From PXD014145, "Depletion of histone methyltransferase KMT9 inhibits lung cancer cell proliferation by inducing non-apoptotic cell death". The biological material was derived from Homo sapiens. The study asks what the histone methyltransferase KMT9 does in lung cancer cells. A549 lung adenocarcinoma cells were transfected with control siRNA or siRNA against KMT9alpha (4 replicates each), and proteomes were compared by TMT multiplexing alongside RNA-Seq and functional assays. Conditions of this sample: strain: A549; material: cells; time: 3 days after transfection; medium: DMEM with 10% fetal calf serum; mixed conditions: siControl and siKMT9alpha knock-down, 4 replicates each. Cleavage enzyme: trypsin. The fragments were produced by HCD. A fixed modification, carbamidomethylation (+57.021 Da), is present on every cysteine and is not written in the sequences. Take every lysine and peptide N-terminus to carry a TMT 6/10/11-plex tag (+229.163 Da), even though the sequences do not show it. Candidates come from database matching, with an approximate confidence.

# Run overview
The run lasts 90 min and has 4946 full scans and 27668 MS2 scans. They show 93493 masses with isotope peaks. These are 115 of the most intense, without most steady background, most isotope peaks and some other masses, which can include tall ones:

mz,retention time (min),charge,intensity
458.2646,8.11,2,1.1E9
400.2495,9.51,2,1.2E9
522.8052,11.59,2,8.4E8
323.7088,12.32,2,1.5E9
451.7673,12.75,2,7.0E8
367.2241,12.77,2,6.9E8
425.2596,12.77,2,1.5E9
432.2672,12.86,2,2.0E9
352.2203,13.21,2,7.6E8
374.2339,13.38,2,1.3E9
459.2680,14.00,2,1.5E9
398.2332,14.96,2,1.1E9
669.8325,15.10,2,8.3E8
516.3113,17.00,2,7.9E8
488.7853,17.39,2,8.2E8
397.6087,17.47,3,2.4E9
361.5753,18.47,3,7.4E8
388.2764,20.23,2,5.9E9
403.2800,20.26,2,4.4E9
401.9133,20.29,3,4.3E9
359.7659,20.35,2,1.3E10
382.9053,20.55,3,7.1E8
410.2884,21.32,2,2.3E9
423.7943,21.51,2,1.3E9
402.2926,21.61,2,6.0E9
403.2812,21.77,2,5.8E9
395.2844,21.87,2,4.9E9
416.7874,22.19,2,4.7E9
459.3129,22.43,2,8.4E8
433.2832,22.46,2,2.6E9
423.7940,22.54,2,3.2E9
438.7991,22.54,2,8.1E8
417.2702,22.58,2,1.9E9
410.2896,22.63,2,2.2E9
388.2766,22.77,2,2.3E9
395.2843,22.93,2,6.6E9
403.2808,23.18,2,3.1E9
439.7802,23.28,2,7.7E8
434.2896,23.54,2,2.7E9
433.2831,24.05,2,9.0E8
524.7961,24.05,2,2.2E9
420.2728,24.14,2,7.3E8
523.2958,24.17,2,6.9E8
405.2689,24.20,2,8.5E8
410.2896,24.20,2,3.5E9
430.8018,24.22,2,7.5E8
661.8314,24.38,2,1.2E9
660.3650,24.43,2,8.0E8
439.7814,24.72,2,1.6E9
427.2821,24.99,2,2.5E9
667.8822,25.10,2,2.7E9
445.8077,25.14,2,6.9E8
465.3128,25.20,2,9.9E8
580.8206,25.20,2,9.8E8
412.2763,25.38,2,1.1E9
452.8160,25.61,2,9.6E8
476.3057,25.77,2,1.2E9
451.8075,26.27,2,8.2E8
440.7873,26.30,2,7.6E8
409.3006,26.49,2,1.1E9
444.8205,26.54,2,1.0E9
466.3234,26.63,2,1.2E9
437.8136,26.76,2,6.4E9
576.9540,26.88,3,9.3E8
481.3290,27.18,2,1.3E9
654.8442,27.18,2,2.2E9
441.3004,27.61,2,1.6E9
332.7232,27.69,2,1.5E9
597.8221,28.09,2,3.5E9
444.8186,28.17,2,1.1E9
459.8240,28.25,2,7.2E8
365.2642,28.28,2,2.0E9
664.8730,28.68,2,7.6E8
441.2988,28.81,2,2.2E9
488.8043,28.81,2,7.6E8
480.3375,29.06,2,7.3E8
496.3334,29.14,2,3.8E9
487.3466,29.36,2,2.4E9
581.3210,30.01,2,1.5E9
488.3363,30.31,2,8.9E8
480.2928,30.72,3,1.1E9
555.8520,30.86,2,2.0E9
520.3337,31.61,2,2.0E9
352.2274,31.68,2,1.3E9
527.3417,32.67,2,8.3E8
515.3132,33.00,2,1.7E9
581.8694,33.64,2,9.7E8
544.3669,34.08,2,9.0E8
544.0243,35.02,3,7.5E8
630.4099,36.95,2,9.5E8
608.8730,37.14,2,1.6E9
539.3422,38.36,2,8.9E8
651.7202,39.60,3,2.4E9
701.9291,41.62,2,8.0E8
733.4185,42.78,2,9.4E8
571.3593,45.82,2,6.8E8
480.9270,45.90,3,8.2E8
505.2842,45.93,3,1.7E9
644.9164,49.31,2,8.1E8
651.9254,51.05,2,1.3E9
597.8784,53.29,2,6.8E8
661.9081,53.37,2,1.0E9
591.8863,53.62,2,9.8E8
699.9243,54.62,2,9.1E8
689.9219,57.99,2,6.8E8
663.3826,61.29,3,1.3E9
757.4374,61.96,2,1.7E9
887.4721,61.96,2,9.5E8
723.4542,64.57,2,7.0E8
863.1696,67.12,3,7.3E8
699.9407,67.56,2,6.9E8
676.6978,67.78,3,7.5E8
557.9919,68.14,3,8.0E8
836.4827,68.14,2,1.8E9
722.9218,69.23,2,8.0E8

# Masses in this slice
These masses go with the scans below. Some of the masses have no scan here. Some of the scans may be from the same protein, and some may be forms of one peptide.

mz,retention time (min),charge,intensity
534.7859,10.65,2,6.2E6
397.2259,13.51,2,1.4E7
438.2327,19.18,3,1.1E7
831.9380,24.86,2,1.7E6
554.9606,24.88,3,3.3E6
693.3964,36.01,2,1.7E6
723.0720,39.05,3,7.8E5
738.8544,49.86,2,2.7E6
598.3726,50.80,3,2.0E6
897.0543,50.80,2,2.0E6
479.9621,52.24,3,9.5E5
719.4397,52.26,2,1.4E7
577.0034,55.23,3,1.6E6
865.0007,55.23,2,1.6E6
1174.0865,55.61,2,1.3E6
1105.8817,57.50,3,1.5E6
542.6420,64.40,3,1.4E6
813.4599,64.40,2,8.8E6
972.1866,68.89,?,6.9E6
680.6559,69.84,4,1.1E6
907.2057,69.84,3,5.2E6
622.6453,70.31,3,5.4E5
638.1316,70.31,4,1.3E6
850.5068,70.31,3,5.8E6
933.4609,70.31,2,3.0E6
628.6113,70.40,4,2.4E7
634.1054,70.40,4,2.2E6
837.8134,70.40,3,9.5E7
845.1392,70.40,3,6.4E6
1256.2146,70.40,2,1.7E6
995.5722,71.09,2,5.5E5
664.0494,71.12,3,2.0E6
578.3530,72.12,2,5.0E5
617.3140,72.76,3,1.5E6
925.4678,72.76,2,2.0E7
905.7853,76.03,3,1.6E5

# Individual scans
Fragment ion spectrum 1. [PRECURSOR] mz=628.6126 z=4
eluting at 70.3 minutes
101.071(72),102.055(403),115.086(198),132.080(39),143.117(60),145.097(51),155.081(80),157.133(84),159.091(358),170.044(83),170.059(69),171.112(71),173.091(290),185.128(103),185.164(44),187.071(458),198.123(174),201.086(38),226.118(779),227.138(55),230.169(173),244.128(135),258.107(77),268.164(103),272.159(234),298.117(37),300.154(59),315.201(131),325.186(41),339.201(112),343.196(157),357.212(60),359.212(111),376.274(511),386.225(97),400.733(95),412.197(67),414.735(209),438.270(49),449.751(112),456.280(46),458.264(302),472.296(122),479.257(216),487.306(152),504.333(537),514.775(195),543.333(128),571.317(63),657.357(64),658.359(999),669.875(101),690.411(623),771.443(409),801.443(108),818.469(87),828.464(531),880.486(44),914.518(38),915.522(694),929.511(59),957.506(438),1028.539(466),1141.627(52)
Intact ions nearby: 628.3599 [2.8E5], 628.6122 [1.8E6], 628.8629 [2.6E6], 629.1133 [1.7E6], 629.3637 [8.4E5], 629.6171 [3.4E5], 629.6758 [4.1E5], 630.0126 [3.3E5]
Fragment assignments: 101.071 (Q immonium) | 102.055 (E immonium) | 143.117 (int. LG-CO) | 145.097 (int. AT-CO) | 155.081 (int. AT-H2O) | 157.133 (int. IA-CO) | 159.091 (W immonium) | 171.112 (int. LG) | 173.091 (int. AT) | 185.128 (int. IA) | 187.071 (int. AD) | 198.123 (int. PQ-CO) | 201.086 (int. EA) | 226.118 (int. PQ) | 230.169 (whole tag) | 244.128 (int. ATA) | 258.107 (int. GEA) | 272.159 (int. TAV) | 300.154 (int. IAD) | 339.201 (int. IPQ) | 343.196 (int. ATAV) | 357.212 (int. ALAT) | 359.212 (b1) | 376.274 (y1) | 412.197 (int. PQW) | 438.270 (int. VIPQ) | 449.751 (y5-NH3^2) | 458.264 (y5^2) | 472.296 (b2) | 487.306 (y2-NH3) | 504.333 (y2) | 543.333 (b3) | 658.359 (b4) | 690.411 (y3) | 771.443 (b5) | 801.443 (y4-NH3) | 818.469 (y4) | 828.464 (b6) | 915.522 (y5) | 929.511 (a7) | 957.506 (b7) | 1028.539 (b8) | 1141.627 (b9)
Assignment: EIADLGEALATAVIPQWQK (0.99)

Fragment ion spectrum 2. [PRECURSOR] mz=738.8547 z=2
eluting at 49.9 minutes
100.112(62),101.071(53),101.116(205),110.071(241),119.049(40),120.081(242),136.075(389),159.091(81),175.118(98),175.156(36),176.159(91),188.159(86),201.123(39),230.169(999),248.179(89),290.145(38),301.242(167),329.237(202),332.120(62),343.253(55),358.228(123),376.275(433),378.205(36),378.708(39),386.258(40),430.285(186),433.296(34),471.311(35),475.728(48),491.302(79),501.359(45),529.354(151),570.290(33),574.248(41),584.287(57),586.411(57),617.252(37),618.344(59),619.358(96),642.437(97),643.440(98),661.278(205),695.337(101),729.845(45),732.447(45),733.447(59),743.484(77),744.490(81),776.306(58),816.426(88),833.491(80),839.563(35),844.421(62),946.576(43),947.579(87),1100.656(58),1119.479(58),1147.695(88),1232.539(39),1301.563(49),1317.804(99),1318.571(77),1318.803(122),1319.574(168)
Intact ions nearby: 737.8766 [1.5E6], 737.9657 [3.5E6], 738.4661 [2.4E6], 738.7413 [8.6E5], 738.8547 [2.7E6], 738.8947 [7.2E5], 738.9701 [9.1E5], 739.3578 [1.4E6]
Fragment assignments: 101.071 (Q immonium) | 120.081 (F immonium) | 230.169 (whole tag) | 358.228 (b1) | 471.311 (b2) | 661.278 (y6) | 729.845 (parent-H2O^2) | 776.306 (y7) | 816.426 (b5) | 1119.479 (y10)
Assignment: QITEDTVEFGS + a sodium ion in place of a proton (+21.982 Da) (site open) (0.25)

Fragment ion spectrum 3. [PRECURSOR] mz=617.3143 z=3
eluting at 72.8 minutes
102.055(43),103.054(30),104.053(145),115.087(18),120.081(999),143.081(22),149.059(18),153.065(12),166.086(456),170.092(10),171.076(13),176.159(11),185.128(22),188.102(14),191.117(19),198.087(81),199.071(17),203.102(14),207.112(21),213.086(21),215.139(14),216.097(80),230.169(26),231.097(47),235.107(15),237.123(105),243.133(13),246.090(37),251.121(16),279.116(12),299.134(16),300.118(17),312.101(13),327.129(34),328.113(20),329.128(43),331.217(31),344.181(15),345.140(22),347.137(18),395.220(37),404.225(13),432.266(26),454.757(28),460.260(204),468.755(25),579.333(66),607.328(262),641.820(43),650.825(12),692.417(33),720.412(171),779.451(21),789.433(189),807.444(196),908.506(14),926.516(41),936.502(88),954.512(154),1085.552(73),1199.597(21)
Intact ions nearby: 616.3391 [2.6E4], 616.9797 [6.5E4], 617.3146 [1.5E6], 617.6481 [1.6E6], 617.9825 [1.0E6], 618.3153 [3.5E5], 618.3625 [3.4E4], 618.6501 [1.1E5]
Fragment assignments: 102.055 (E immonium) | 104.053 (M immonium) | 115.087 (int. AA-CO) | 120.081 (F immonium) | 143.081 (int. AA) | 166.086 (y1) | 185.128 (int. LA) | 188.102 (int. NT-CO) | 198.087 (int. NT-H2O) | 203.102 (int. TE-CO) | 207.112 (int. SF-CO) | 213.086 (int. TE-H2O) | 215.139 (int. EL-CO) | 216.097 (int. NT) | 230.169 (whole tag) | 231.097 (int. TE) | 235.107 (int. SF) | 237.123 (y2) | 243.133 (int. EL) | 246.090 (int. MN) | 251.121 (int. FM-CO) | 279.116 (int. FM) | 327.129 (int. NTE-H2O) | 329.128 (int. MNT-H2O) | 331.217 (b1) | 344.181 (int. TEL) | 345.140 (int. NTE) | 347.137 (int. MNT) | 432.266 (a2) | 460.260 (b2) | 579.333 (a3) | 607.328 (b3) | 692.417 (a4) | 720.412 (b4) | 779.451 (a5) | 789.433 (b5-H2O) | 807.444 (b5) | 926.516 (a6) | 936.502 (b6-H2O) | 954.512 (b6) | 1085.552 (b7) | 1199.597 (b8)
Assignment: TEFLSFMNTELAAF (0.99)

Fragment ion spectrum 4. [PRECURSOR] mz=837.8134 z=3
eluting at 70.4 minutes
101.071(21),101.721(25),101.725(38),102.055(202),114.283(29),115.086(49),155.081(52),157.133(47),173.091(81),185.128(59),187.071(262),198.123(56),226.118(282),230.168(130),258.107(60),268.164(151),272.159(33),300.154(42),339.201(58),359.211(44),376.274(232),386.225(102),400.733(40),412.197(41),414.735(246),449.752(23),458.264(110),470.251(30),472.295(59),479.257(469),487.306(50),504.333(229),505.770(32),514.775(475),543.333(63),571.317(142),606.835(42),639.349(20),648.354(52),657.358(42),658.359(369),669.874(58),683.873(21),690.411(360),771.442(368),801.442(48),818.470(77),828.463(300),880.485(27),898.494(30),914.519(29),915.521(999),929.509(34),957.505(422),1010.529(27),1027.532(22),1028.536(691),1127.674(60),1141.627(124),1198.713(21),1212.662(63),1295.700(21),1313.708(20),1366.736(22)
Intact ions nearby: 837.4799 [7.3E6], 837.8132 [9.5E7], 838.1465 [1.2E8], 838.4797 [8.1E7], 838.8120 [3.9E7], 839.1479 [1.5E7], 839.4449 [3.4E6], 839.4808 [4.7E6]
The same neutral mass as scan 1, at another charge and at about the same time. Shared peaks include scan 1's b8, b9, y1, y2, y3, y4, y5 and y5^2.
Fragment assignments: 101.071 (Q immonium) | 102.055 (E immonium) | 155.081 (int. AT-H2O) | 157.133 (int. IA-CO) | 173.091 (int. AT) | 185.128 (int. IA) | 187.071 (int. AD) | 198.123 (int. PQ-CO) | 226.118 (int. PQ) | 230.168 (whole tag) | 258.107 (int. GEA) | 272.159 (int. TAV) | 300.154 (int. IAD) | 339.201 (int. IPQ) | 359.211 (b1) | 376.274 (y1) | 412.197 (int. PQW) | 449.752 (y5-NH3^2) | 458.264 (y5^2) | 472.295 (b2) | 487.306 (y2-NH3) | 504.333 (y2) | 543.333 (b3) | 658.359 (b4) | 690.411 (y3) | 771.442 (b5) | 801.442 (y4-NH3) | 818.470 (y4) | 828.463 (b6) | 898.494 (y5-NH3) | 915.521 (y5) | 929.509 (a7) | 957.505 (b7) | 1010.529 (b8-H2O) | 1028.536 (b8) | 1127.674 (y7) | 1141.627 (b9) | 1198.713 (y8) | 1212.662 (b10) | 1295.700 (b11-H2O) | 1313.708 (b11) | 1366.736 (b12-H2O)
Assignment: EIADLGEALATAVIPQWQK (0.99)

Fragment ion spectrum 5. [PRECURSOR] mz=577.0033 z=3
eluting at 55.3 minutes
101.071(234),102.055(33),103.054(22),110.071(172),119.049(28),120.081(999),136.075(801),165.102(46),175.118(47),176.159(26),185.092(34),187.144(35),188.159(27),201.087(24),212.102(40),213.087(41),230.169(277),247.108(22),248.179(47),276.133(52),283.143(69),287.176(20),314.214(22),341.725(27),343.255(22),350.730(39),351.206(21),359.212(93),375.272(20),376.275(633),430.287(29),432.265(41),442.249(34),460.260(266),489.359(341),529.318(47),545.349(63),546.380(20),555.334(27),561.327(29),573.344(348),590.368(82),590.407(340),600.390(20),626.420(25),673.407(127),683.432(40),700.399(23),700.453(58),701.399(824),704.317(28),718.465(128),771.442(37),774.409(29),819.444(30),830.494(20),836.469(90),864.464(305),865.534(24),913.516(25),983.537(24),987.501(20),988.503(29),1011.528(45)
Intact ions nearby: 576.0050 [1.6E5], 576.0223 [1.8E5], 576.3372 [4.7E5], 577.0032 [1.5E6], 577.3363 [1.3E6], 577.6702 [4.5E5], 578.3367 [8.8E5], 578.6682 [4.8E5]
Fragment assignments: 101.071 (Q immonium) | 102.055 (E immonium) | 120.081 (F immonium) | 136.075 (Y immonium) | 230.169 (whole tag) | 276.133 (int. FQ) | 350.730 (y4-H2O^2) | 359.212 (b1) | 376.275 (y1) | 432.265 (a2) | 442.249 (b2-H2O) | 460.260 (b2) | 489.359 (y2) | 545.349 (a3) | 555.334 (b3-H2O) | 573.344 (b3) | 590.407 (y3) | 673.407 (a4) | 700.453 (y4-H2O) | 701.399 (b4) | 718.465 (y4) | 836.469 (a5) | 864.464 (b5) | 865.534 (y5) | 983.537 (a6) | 1011.528 (b6)
Assignment: ETLQYFQTLK (0.99)

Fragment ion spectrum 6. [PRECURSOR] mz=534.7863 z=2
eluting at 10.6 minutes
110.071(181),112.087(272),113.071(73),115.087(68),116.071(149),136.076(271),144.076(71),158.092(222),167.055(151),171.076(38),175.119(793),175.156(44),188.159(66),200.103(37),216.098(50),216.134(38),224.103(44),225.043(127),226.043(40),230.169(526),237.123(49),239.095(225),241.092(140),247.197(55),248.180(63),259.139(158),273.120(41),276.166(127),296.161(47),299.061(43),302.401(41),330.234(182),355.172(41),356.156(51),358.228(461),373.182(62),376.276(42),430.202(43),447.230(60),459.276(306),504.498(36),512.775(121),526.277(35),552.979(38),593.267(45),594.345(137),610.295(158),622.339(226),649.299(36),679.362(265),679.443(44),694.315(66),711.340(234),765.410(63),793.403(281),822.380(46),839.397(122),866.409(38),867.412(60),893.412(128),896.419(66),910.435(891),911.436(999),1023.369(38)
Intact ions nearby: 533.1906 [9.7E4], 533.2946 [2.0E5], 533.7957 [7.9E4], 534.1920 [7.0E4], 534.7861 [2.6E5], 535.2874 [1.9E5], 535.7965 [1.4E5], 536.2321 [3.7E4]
Fragment assignments: 112.087 (R-NH3 immonium) | 136.076 (Y immonium) | 158.092 (y1-NH3) | 175.119 (y1) | 216.098 (int. NT) | 230.169 (whole tag) | 259.139 (y2-NH3) | 273.120 (int. GNT) | 276.166 (y2) | 330.234 (a1) | 358.228 (b1) | 373.182 (y3-NH3) | 430.202 (y4-NH3) | 447.230 (y4) | 459.276 (b2) | 593.267 (y5-NH3) | 594.345 (a3) | 610.295 (y5) | 622.339 (b3) | 679.362 (b4) | 694.315 (y6-NH3) | 711.340 (y6) | 765.410 (a5) | 793.403 (b5)
Assignment: QTYGNTR (0.99)

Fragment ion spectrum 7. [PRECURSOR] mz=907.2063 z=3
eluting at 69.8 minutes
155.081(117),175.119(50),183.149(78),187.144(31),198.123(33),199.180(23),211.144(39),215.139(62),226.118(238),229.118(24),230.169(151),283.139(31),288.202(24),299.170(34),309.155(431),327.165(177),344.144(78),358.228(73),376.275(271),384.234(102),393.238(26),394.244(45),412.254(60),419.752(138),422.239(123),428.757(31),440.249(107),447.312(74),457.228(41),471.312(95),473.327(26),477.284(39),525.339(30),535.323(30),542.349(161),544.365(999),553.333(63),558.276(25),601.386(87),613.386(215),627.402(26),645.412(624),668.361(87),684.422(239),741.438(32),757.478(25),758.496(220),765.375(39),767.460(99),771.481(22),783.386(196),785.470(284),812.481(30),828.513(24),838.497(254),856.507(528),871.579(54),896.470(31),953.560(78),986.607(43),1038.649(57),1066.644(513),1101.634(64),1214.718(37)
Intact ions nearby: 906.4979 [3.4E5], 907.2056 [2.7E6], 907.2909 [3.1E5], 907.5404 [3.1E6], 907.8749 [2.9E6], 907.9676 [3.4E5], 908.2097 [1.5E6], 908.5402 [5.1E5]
Fragment assignments: 155.081 (int. PG) | 183.149 (int. PI-CO) | 187.144 (int. TL-CO) | 211.144 (int. PI) | 215.139 (int. TL) | 226.118 (int. PGA) | 229.118 (int. LD) | 230.169 (whole tag) | 327.165 (int. PGAT) | 344.144 (int. LDD) | 358.228 (b1) | 376.275 (y1) | 440.249 (int. PGATL) | 447.312 (y2) | 457.228 (int. LLDD) | 471.312 (b2) | 542.349 (b3) | 544.365 (y3) | 553.333 (int. PGATLL) | 613.386 (b4) | 627.402 (y4-H2O) | 645.412 (y4) | 684.422 (b5) | 741.438 (y12-H2O^2) | 757.478 (a6) | 758.496 (y5) | 767.460 (b6-H2O) | 785.470 (b6) | 828.513 (a7) | 838.497 (b7-H2O) | 856.507 (b7) | 871.579 (y6) | 953.560 (b8) | 986.607 (y7) | 1038.649 (a9) | 1066.644 (b9) | 1101.634 (y8) | 1214.718 (y9)
Assignment: QLAAATAPIPGATLLDDLITPAK (0.99)

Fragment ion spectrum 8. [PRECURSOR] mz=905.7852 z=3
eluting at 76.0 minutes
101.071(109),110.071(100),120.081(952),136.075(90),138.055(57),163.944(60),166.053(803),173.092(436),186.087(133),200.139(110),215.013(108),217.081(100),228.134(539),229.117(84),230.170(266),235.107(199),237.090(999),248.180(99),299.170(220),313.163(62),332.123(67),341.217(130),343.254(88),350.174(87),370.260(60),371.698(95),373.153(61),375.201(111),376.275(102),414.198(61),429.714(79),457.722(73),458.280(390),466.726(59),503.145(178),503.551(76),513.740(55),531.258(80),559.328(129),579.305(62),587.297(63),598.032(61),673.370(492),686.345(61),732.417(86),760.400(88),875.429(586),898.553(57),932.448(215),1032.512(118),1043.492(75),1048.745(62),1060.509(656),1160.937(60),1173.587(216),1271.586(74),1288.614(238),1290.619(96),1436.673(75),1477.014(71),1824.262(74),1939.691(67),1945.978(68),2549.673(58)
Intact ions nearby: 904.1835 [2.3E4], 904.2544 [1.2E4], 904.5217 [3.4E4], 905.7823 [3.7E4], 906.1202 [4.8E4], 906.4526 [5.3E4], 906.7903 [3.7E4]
Fragment assignments: 101.071 (Q immonium) | 120.081 (F immonium) | 166.053 (y1) | 173.092 (y2-CH4SO) | 186.087 (int. GQ) | 200.139 (int. LN-CO) | 217.081 (int. DT) | 228.134 (int. LN) | 229.117 (int. LD) | 230.170 (whole tag) | 235.107 (int. FS) | 237.090 (y2) | 299.170 (int. GQL) | 341.217 (int. LNL) | 343.254 (b1) | 350.174 (y3) | 375.201 (int. FLN) | 414.198 (int. DGQL) | 458.280 (b2) | 559.328 (b3) | 673.370 (b4) | 760.400 (b5) | 875.429 (b6) | 932.448 (b7) | 1032.512 (a8) | 1043.492 (b8-NH3) | 1060.509 (b8) | 1173.587 (b9) | 1271.586 (b10-NH3) | 1288.614 (b10)
Assignment: LDTNSDGQLDFSEFLNLIGGLAM(+15.99) (0.99)

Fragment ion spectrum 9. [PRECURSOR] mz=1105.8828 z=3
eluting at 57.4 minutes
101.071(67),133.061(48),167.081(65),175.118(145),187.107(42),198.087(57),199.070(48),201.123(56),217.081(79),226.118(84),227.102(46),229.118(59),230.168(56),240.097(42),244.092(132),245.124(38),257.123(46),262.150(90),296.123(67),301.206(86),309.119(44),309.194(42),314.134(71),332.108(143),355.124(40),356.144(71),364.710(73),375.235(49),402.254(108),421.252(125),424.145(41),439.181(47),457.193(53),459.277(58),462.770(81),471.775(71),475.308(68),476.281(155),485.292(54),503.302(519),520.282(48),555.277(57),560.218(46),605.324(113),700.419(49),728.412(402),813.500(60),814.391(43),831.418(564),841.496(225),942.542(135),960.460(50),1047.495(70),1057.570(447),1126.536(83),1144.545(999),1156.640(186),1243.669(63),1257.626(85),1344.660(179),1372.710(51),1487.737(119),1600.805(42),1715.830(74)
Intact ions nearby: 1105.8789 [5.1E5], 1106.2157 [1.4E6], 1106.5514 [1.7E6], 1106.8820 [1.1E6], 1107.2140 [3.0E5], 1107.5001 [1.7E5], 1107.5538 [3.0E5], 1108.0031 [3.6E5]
Fragment assignments: 101.071 (Q immonium) | 175.118 (y1) | 187.107 (int. VS) | 199.070 (int. TD-H2O) | 201.123 (int. SL) | 217.081 (int. TD) | 226.118 (int. PQ) | 227.102 (int. EP) | 229.118 (int. DL) | 230.168 (whole tag) | 244.092 (int. DQ) | 245.124 (y2-NH3) | 257.123 (int. QQ) | 262.150 (y2) | 296.123 (int. PSE-H2O) | 301.206 (b1) | 314.134 (int. PSE) | 332.108 (int. SED) | 356.144 (int. EPE) | 375.235 (y3) | 402.254 (b2) | 457.193 (int. PEET) | 475.308 (a3) | 476.281 (y4) | 485.292 (b3-H2O) | 503.302 (b3) | 555.277 (int. PQLTD) | 605.324 (y5) | 700.419 (a5) | 728.412 (b5) | 813.500 (a6) | 814.391 (y7-NH3) | 831.418 (y7) | 841.496 (b6) | 942.542 (b7) | 960.460 (y8) | 1047.495 (y9) | 1057.570 (b8) | 1126.536 (y10-H2O) | 1144.545 (y10) | 1156.640 (b9) | 1243.669 (b10) | 1257.626 (y11) | 1344.660 (y12) | 1372.710 (b11) | 1487.737 (b12)
Assignment: ATTPQLTDVSEDLDQQSLPSEPEETLSR (0.99)

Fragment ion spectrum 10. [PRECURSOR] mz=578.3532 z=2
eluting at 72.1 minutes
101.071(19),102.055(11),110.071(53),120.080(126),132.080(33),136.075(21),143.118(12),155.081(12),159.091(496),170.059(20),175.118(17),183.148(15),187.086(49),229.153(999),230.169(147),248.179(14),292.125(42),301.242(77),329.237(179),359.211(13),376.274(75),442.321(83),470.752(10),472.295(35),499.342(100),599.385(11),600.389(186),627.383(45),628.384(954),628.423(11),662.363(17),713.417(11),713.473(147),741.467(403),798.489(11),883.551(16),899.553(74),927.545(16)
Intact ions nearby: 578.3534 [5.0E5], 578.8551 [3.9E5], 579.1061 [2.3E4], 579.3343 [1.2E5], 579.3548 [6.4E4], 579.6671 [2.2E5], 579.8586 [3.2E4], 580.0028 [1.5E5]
Fragment assignments: 102.055 (E immonium) | 159.091 (W immonium) | 229.153 (y2) | 230.169 (whole tag) | 301.242 (a1) | 329.237 (b1) | 442.321 (b2) | 499.342 (b3) | 600.389 (a4) | 628.384 (b4) | 713.473 (a5) | 741.467 (b5) | 899.553 (a6) | 927.545 (b6)
Assignment: VLGELWPL (0.98)

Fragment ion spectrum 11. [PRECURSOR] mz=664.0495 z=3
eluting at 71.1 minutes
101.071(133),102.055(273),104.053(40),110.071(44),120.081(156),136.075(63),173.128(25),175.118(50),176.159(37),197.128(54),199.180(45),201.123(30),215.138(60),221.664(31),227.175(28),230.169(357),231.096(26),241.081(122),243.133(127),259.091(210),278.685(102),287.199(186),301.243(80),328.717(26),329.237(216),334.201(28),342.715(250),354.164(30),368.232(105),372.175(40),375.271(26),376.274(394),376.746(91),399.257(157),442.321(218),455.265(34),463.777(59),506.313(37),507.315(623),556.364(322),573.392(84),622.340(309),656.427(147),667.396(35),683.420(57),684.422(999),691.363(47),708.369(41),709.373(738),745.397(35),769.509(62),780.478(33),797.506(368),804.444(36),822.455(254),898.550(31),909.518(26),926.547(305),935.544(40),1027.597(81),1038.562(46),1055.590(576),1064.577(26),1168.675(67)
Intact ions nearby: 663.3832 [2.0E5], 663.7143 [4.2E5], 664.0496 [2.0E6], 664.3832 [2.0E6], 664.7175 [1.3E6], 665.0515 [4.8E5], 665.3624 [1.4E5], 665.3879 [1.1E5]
Fragment assignments: 101.071 (Q immonium) | 102.055 (E immonium) | 104.053 (M immonium) | 173.128 (int. LS-CO) | 199.180 (int. LL-CO) | 201.123 (int. LS) | 215.138 (int. LE-CO) | 227.175 (int. LL) | 230.169 (whole tag) | 231.096 (int. EE-CO) | 241.081 (int. EE-H2O) | 243.133 (int. LE) | 259.091 (int. EE) | 301.243 (a1) | 329.237 (b1) | 354.164 (int. LEE-H2O) | 372.175 (int. LEE) | 376.274 (y1) | 442.321 (b2) | 507.315 (y2) | 556.364 (b3) | 622.340 (y3) | 656.427 (a4) | 667.396 (b4-NH3) | 684.422 (b4) | 691.363 (y4-H2O) | 709.373 (y4) | 769.509 (a5) | 780.478 (b5-NH3) | 797.506 (b5) | 804.444 (y5-H2O) | 822.455 (y5) | 898.550 (a6) | 909.518 (b6-NH3) | 926.547 (b6) | 935.544 (y6) | 1027.597 (a7) | 1038.562 (b7-NH3) | 1055.590 (b7) | 1064.577 (y7) | 1168.675 (b8)
Assignment: VLNQLEELLSDMK (0.99)

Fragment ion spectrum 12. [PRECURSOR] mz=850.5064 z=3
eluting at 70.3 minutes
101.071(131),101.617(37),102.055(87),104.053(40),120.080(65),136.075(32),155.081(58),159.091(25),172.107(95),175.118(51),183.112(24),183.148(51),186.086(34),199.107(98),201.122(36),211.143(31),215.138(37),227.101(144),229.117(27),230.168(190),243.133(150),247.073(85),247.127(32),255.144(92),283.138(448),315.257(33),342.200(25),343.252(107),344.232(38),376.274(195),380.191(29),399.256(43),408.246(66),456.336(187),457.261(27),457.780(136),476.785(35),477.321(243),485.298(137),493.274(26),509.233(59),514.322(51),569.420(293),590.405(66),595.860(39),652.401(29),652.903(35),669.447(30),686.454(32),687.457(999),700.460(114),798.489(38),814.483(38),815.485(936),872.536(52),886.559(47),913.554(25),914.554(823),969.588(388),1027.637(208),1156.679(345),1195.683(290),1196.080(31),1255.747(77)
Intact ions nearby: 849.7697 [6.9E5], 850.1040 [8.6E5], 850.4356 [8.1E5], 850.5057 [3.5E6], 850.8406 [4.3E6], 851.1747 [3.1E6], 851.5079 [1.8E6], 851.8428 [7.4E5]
Fragment assignments: 101.071 (Q immonium) | 102.055 (E immonium) | 104.053 (M immonium) | 155.081 (int. PG) | 183.148 (int. PL-CO) | 186.086 (int. GQ) | 199.107 (int. PE-CO) | 201.122 (int. EV-CO) | 211.143 (int. PL) | 215.138 (int. LT) | 227.101 (int. PE) | 229.117 (int. EV) | 230.168 (whole tag) | 243.133 (int. IE) | 247.073 (int. MD) | 283.138 (int. PGQ) | 315.257 (a1) | 342.200 (int. VIE) | 343.252 (b1) | 344.232 (y4^2) | 376.274 (y1) | 380.191 (int. PGQP) | 399.256 (y5-H2O^2) | 456.336 (b2) | 476.785 (y7-NH3^2) | 477.321 (y2) | 485.298 (y7^2) | 493.274 (int. PGQPL) | 509.233 (int. PEPGQ) | 569.420 (b3) | 590.405 (y3) | 669.447 (y4-H2O) | 687.457 (y4) | 700.460 (b4) | 798.489 (y5-NH3) | 815.485 (b5) | 872.536 (y6) | 886.559 (a6) | 914.554 (b6) | 969.588 (y7) | 1027.637 (b7) | 1156.679 (b8) | 1195.683 (y9) | 1255.747 (b9)
Assignment: ILIMDVIEVVPEPGQPLTK (0.99)

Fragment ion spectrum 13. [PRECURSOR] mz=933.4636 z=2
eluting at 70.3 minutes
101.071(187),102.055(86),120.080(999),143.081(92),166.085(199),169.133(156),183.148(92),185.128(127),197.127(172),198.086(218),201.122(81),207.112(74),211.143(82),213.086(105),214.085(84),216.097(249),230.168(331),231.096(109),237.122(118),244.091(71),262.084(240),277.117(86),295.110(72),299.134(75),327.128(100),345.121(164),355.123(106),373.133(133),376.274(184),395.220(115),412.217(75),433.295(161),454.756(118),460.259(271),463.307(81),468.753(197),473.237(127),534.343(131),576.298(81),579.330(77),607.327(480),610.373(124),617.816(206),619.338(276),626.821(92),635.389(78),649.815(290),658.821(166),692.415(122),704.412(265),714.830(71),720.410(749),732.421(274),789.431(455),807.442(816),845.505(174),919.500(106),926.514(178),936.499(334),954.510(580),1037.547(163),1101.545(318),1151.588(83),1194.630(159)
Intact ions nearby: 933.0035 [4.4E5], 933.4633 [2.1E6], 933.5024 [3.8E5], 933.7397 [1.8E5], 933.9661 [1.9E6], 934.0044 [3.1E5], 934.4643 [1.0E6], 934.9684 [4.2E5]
Against scan 3, the neutral mass is about 15.99 Da heavier. Recurring here: that scan's b2, b3, b4, b5, b6, y1 and y2. Moved by the same mass: scan 3's b7 to 1101.545.
Fragment assignments: 102.055 (E immonium) | 120.080 (F immonium) | 143.081 (int. AA) | 166.085 (y1) | 185.128 (int. LA) | 198.086 (int. NT-H2O) | 201.122 (int. LS) | 213.086 (int. TE-H2O) | 216.097 (int. NT) | 230.168 (whole tag) | 231.096 (int. TE) | 237.122 (y2) | 262.084 (int. M(+15.99)N) | 277.117 (int. EF) | 295.110 (int. FM(+15.99)) | 460.259 (b2) | 579.330 (a3) | 607.327 (b3) | 692.415 (a4) | 720.410 (b4) | 789.431 (b5-H2O) | 807.442 (b5) | 926.514 (a6) | 936.499 (b6-H2O) | 954.510 (b6) | 1037.547 (b7-CH4SO) | 1101.545 (b7) | 1151.588 (b8-CH4SO)
Assignment: TEFLSFM(+15.99)NTELAAF (0.99)

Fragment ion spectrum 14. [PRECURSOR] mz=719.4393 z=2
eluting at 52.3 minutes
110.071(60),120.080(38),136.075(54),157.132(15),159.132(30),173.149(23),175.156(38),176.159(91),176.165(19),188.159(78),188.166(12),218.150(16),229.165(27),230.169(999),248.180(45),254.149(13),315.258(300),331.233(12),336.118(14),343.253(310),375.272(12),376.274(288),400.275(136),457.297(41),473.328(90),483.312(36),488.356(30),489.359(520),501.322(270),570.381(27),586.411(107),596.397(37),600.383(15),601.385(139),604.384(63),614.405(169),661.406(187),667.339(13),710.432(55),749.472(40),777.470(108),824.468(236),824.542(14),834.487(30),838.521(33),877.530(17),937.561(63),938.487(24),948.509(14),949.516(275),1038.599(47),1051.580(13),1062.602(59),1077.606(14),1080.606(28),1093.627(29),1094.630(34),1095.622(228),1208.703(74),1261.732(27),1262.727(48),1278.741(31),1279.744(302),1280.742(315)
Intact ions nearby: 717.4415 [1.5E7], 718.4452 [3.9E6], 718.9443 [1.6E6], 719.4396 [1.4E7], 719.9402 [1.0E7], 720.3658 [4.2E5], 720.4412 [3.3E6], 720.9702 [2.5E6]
Fragment assignments: 136.075 (Y immonium) | 230.169 (whole tag) | 315.258 (a1) | 336.118 (int. YGD) | 343.253 (b1) | 376.274 (y1) | 400.275 (b2) | 473.328 (a3) | 483.312 (b3-H2O) | 489.359 (y2) | 501.322 (b3) | 586.411 (a4) | 596.397 (b4-H2O) | 604.384 (y3) | 614.405 (b4) | 661.406 (y4) | 710.432 (parent-H2O^2) | 749.472 (a5) | 777.470 (b5) | 824.468 (y5) | 834.487 (b6) | 937.561 (y6) | 949.516 (b7) | 1038.599 (y7) | 1062.602 (b8) | 1077.606 (y8-H2O) | 1095.622 (y8)
Assignment: IGTIYGDLK (0.99)

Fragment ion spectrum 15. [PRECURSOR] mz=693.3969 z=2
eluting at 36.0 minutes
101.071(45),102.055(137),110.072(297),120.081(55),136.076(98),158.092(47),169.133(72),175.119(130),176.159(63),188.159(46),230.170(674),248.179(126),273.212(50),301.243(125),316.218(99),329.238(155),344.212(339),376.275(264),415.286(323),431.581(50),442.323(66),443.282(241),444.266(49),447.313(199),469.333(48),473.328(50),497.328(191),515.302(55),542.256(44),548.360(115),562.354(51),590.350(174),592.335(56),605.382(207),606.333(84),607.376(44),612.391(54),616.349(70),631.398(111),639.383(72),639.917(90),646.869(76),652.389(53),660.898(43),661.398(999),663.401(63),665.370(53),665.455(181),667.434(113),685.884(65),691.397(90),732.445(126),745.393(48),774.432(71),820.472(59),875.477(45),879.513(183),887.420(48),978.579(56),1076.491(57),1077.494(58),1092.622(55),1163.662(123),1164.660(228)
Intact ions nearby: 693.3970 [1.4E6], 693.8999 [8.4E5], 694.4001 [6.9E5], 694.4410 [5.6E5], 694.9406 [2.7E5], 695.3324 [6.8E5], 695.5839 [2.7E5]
Fragment assignments: 120.081 (F immonium) | 230.170 (whole tag) | 316.218 (a1) | 344.212 (b1) | 376.275 (y1) | 415.286 (a2) | 443.282 (b2) | 447.313 (y2) | 548.360 (y3) | 562.354 (a3) | 590.350 (b3) | 631.398 (y4-CH4SO) | 661.398 (parent-CH4SO^2) | 663.401 (a4) | 691.397 (b4) | 732.445 (y5-CH4SO) | 774.432 (b5-CH4SO) | 875.477 (b6-CH4SO) | 879.513 (y6-CH4SO) | 978.579 (y7-CH4SO)
Assignment: NVFTM(+15.99)TAK (0.90)

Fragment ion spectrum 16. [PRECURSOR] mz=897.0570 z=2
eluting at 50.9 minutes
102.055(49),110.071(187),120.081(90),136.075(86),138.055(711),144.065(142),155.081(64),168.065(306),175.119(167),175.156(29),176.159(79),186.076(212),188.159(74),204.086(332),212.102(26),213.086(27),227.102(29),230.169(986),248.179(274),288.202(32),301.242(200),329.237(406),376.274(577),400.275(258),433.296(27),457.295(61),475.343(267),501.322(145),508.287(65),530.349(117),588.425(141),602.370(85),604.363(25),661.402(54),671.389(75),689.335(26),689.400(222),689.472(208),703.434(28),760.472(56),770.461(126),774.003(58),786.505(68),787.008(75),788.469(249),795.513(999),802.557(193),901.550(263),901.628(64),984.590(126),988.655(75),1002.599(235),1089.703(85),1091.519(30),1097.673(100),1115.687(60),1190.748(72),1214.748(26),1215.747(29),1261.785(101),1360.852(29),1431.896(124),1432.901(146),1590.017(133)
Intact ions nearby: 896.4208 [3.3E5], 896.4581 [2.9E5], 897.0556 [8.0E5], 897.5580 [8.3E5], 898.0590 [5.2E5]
Fragment assignments: 138.055 (ox HexNAc fragment) | 144.065 (ox HexNAc fragment) | 168.065 (ox HexNAc-2H2O) | 186.076 (ox HexNAc-H2O) | 204.086 (ox HexNAc) | 230.169 (whole tag) | 301.242 (a1) | 329.237 (b1) | 376.274 (y1) | 400.275 (b2) | 475.343 (y2) | 501.322 (b3) | 588.425 (y3) | 602.370 (b4) | 661.402 (a5) | 671.389 (b5-H2O) | 689.400 (b5) | 689.472 (y4) | 760.472 (a6) | 770.461 (b6-H2O) | 788.469 (b6) | 795.513 (Y0^2) | 802.557 (y5) | 901.550 (b7) | 901.628 (y6) | 984.590 (b8-H2O) | 988.655 (y7) | 1002.599 (b8) | 1089.703 (y8) | 1097.673 (b9-H2O) | 1115.687 (b9) | 1190.748 (y9) | 1214.748 (b10) | 1215.747 (b10+i) | 1261.785 (y10) | 1590.017 (Y0)
Assignment: VATTSVITIVK + O-linked sugar of composition HexNAc1 (+203.079 Da) (site open) (0.90)

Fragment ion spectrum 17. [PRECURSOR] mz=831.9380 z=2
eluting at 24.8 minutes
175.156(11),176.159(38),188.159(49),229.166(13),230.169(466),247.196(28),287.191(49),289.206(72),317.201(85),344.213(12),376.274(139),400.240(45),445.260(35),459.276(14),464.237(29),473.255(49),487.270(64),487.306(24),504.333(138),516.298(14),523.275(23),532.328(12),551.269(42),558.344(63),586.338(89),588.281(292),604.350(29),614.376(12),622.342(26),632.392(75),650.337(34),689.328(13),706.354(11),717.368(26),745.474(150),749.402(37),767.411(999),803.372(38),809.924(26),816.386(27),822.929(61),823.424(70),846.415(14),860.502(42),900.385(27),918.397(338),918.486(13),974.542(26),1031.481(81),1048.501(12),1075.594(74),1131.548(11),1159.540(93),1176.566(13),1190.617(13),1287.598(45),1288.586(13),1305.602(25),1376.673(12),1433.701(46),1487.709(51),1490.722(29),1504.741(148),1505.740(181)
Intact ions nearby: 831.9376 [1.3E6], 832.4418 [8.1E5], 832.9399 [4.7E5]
Fragment assignments: 230.169 (whole tag) | 287.191 (b1) | 344.213 (b2) | 376.274 (y1) | 445.260 (a3) | 473.255 (b3) | 487.306 (y2-NH3) | 504.333 (y2) | 588.281 (b4) | 632.392 (y3) | 689.328 (b5) | 745.474 (y4) | 803.372 (b6) | 822.929 (parent-H2O^2) | 823.424 (parent-NH3^2) | 860.502 (y5) | 900.385 (b7-H2O) | 918.397 (b7) | 974.542 (y6) | 1031.481 (b8) | 1075.594 (y7) | 1131.548 (a9) | 1159.540 (b9) | 1190.617 (y8) | 1287.598 (b10) | 1376.673 (y10)
Assignment: GGEDTNDLQQK (0.99)

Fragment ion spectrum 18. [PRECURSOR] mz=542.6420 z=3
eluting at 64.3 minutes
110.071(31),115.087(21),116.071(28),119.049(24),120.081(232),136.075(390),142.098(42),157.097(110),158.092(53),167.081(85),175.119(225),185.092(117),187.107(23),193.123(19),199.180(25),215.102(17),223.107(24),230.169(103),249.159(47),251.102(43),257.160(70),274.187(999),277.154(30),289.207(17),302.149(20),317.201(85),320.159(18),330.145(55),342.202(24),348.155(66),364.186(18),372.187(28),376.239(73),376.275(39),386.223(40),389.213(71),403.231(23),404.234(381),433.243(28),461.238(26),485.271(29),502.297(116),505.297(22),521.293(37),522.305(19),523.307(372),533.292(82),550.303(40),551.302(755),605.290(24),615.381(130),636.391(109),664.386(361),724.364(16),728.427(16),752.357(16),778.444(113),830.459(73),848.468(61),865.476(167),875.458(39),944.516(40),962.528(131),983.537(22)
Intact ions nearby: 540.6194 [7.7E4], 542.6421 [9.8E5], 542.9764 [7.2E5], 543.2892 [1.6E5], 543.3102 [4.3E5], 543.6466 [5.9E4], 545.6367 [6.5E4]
Fragment assignments: 120.081 (F immonium) | 136.075 (Y immonium) | 157.097 (int. PS-CO) | 158.092 (y1-NH3) | 167.081 (int. PS-H2O) | 175.119 (y1) | 185.092 (int. PS) | 187.107 (int. DV-CO) | 215.102 (int. DV) | 223.107 (int. SY-CO) | 230.169 (whole tag) | 249.159 (int. YI-CO) | 251.102 (int. SY) | 257.160 (y2-NH3) | 274.187 (y2) | 277.154 (int. YI) | 289.207 (a1) | 317.201 (b1) | 330.145 (int. PSY-H2O) | 342.202 (int. IID) | 348.155 (int. PSY) | 364.186 (int. SYI) | 372.187 (y3-NH3) | 376.239 (a2) | 386.223 (b2-H2O) | 389.213 (y3) | 404.234 (b2) | 433.243 (y7^2) | 461.238 (int. LPSY) | 485.271 (y4-NH3) | 502.297 (y4) | 523.307 (a3) | 533.292 (b3-H2O) | 551.302 (b3) | 615.381 (y5) | 636.391 (a4) | 664.386 (b4) | 778.444 (y6) | 830.459 (b6-H2O) | 848.468 (b6) | 865.476 (y7) | 944.516 (y8-H2O) | 962.528 (y8)
Assignment: SSFLPSYIIDVR (0.99)

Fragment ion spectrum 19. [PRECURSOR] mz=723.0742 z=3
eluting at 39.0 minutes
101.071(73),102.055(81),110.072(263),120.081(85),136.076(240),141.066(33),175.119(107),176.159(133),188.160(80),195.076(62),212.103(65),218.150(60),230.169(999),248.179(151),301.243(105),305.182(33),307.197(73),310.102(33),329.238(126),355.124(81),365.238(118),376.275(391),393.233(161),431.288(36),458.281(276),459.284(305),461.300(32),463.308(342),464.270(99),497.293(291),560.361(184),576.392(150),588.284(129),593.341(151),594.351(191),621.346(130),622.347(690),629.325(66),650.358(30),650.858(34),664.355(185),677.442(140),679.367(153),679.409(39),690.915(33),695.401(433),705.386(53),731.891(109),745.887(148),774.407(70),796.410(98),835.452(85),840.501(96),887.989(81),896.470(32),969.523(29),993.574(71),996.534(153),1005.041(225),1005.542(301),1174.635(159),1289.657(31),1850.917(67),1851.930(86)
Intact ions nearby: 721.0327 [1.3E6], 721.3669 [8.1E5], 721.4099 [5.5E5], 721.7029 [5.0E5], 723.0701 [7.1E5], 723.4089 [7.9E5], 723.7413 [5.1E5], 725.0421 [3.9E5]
Fragment assignments: 136.076 (Y immonium) | 230.169 (whole tag) | 365.238 (a1) | 376.275 (y1) | 393.233 (b1) | 463.308 (y2) | 464.270 (b2) | 497.293 (b5^2) | 576.392 (y3) | 664.355 (b8^2) | 677.442 (y4) | 745.887 (b9^2) | 796.410 (b10^2) | 840.501 (y5) | 887.989 (y12^2) | 896.470 (b12^2) | 993.574 (b5) | 1174.635 (y8) | 1289.657 (y9)
Assignment: YAGKDGYNYTLSK (0.99)

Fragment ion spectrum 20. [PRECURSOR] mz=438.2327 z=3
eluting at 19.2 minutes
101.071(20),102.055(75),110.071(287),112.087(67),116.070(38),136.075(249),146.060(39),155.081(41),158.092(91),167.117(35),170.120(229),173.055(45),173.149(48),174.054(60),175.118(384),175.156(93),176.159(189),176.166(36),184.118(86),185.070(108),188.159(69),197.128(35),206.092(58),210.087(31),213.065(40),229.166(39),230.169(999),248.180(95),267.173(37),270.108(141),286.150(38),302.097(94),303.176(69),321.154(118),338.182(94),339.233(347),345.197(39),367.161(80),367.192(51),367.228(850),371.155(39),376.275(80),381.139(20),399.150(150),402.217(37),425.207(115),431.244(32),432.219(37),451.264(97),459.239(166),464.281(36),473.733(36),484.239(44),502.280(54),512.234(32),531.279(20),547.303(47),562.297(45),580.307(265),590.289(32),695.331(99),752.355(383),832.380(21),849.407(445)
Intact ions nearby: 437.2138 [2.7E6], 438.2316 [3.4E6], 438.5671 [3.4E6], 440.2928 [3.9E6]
Fragment assignments: 102.055 (E immonium) | 110.071 (H immonium) | 112.087 (R-NH3 immonium) | 136.075 (Y immonium) | 155.081 (int. PG) | 158.092 (y1-NH3) | 173.055 (int. GD) | 175.118 (y1) | 184.118 (b1^2) | 230.169 (whole tag) | 270.108 (int. PGD) | 302.097 (int. GDE) | 321.154 (y2-NH3) | 338.182 (y2) | 339.233 (a1) | 367.161 (int. PPGD) | 367.192 (b5^2) | 367.228 (b1) | 399.150 (int. PGDE) | 425.207 (y7^2) | 451.264 (y3) | 464.281 (b2) | 473.733 (y8^2) | 512.234 (int. PGDEI) | 562.297 (y4-H2O) | 580.307 (y4) | 695.331 (y5) | 752.355 (y6) | 832.380 (y7-NH3) | 849.407 (y7)
Assignment: HPPGDEIYR (0.99)

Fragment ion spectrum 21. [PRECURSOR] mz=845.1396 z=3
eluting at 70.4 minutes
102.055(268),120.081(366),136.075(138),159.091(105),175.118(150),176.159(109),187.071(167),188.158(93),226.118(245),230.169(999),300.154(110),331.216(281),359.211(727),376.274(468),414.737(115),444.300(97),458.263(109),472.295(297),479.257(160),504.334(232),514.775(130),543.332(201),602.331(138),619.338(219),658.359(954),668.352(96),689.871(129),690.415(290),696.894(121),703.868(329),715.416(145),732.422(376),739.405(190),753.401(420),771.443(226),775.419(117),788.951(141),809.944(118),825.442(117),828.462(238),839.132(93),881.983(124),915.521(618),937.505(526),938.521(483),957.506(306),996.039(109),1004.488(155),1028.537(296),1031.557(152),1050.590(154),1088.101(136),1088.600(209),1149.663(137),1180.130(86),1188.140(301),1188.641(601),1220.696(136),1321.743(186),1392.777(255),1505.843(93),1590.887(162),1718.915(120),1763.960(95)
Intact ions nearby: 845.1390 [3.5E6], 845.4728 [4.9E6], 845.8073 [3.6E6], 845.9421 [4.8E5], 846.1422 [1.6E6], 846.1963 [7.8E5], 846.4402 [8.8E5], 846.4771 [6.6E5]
Fragment assignments: nothing assigned
Assignment: unassigned

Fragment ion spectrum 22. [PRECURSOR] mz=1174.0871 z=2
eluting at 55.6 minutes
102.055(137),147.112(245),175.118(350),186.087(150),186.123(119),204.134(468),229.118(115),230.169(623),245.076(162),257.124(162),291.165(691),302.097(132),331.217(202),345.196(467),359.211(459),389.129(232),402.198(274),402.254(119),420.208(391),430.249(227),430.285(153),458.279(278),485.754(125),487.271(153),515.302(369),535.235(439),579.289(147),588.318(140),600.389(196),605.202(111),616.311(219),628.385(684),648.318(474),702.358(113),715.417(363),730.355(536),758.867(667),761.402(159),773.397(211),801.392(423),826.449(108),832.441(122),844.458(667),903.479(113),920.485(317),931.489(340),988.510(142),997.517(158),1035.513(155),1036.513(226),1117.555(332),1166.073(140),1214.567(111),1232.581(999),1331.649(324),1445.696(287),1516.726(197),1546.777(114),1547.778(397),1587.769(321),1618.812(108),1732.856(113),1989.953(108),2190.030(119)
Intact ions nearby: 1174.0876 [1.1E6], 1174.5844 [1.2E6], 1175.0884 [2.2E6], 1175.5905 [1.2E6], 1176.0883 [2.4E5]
Fragment assignments: 102.055 (E immonium) | 175.118 (y1) | 230.169 (whole tag) | 331.217 (a1) | 359.211 (b1) | 402.254 (a2) | 430.249 (b2) | 487.271 (b3) | 579.289 (y5) | 588.318 (a4) | 616.311 (b4) | 702.358 (a5) | 730.355 (b5) | 773.397 (a6) | 801.392 (b6) | 920.485 (y8) | 997.517 (b8) | 1035.513 (y9) | 1546.777 (y14)
Assignment: EAGENAPVLSDDELVSMSVR (0.99)

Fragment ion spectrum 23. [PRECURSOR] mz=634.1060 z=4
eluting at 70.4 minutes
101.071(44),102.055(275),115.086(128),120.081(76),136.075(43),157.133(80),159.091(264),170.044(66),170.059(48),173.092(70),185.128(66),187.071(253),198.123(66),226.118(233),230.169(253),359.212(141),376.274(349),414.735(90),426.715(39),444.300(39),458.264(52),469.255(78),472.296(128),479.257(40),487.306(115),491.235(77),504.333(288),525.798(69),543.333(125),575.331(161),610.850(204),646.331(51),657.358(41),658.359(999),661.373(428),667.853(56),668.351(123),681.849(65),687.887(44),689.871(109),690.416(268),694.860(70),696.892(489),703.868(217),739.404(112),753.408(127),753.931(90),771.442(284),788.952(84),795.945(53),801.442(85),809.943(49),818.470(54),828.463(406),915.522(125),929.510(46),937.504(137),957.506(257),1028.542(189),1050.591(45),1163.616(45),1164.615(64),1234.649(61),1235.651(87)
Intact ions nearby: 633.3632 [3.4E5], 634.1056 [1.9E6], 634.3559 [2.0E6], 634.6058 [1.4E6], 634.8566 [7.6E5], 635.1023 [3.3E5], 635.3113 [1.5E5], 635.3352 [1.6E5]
Fragment assignments: nothing assigned
Assignment: unknown

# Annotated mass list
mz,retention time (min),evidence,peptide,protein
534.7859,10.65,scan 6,QTYGNTR,KAT7
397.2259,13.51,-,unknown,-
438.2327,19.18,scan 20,HPPGDEIYR,KAT7
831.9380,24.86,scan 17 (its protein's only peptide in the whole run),GGEDTNDLQQK,WIZ (rests on one peptide)
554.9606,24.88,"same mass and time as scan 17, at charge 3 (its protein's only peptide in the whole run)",GGEDTNDLQQK,WIZ (rests on one peptide)
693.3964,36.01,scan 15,NVFTM(+15.99)TAK,MRPS5
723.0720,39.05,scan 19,YAGKDGYNYTLSK,S100A11
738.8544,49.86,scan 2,QITEDTVEFGS + a sodium ion in place of a proton (+21.982 Da) (site open) (only a guess),"ABCD3, if the peptide is right"
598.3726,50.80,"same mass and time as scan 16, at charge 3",VATTSVITIVK with O-linked sugar of composition HexNAc1 (+203.079 Da) (unlocalised),MAFK
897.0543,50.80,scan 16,VATTSVITIVK with O-linked sugar of composition HexNAc1 (+203.079 Da) (unlocalised),MAFK
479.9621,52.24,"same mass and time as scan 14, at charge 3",IGTIYGDLK,AARS1
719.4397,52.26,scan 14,IGTIYGDLK,AARS1
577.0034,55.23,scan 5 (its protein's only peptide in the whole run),ETLQYFQTLK,RABGGTA (rests on one peptide)
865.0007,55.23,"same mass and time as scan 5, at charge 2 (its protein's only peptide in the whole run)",ETLQYFQTLK,RABGGTA (rests on one peptide)
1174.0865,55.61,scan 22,EAGENAPVLSDDELVSMSVR,MAFK
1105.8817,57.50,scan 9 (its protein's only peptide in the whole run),ATTPQLTDVSEDLDQQSLPSEPEETLSR,RETREG2 (rests on one peptide)
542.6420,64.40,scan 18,SSFLPSYIIDVR,CPSF1
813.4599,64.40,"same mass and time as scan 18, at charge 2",SSFLPSYIIDVR,CPSF1
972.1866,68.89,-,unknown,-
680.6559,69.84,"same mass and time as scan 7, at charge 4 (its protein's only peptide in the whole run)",QLAAATAPIPGATLLDDLITPAK,GPATCH1 (rests on one peptide)
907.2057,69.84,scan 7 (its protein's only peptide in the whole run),QLAAATAPIPGATLLDDLITPAK,GPATCH1 (rests on one peptide)
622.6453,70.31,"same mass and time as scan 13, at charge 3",TEFLSFM(+15.99)NTELAAF,S100A11
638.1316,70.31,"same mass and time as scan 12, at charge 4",ILIMDVIEVVPEPGQPLTK,CPSF1
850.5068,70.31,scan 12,ILIMDVIEVVPEPGQPLTK,CPSF1
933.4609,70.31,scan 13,TEFLSFM(+15.99)NTELAAF,S100A11
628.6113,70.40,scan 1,EIADLGEALATAVIPQWQK,AARS1
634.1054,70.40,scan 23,unknown,-
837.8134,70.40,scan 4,EIADLGEALATAVIPQWQK,AARS1
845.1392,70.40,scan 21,unknown,-
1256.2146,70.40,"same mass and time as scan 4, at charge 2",EIADLGEALATAVIPQWQK,AARS1
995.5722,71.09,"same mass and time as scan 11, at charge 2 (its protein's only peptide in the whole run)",VLNQLEELLSDMK,CHD5 (or a close relative) (rests on one peptide)
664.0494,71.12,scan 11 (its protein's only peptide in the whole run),VLNQLEELLSDMK,CHD5 (or a close relative) (rests on one peptide)
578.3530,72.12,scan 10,VLGELWPL,ABCD3
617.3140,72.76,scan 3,TEFLSFMNTELAAF,S100A11
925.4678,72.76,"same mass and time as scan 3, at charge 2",TEFLSFMNTELAAF,S100A11
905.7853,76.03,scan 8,LDTNSDGQLDFSEFLNLIGGLAM(+15.99),S100A11

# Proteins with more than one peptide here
- Scans 1, 4 and 14: 2 peptides of Alanine--tRNA ligase, cytoplasmic (AARS1, P49588). These scans cover residues 576-584 and 794-812 of its 968 residues.
- Scans 3, 8, 13 and 19: 3 peptides of Protein S100-A11 (S100A11, P31949). These scans cover residues 24-50 and 67-89 of its 105 residues.
- Scans 6 and 20: 2 peptides of Histone acetyltransferase KAT7 (KAT7, O95251). These scans cover residues 288-294 and 392-400 of its 611 residues.
- Scans 12 and 18: 2 peptides of Cleavage and polyadenylation specificity factor subunit 1 (CPSF1, Q10570). These scans cover residues 183-194 and 1139-1157 of its 1443 residues.
- Scans 16 and 22: 2 peptides of Transcription factor MafK (MAFK, O60675). These scans cover residues 16-35 and 131-141 of its 156 residues.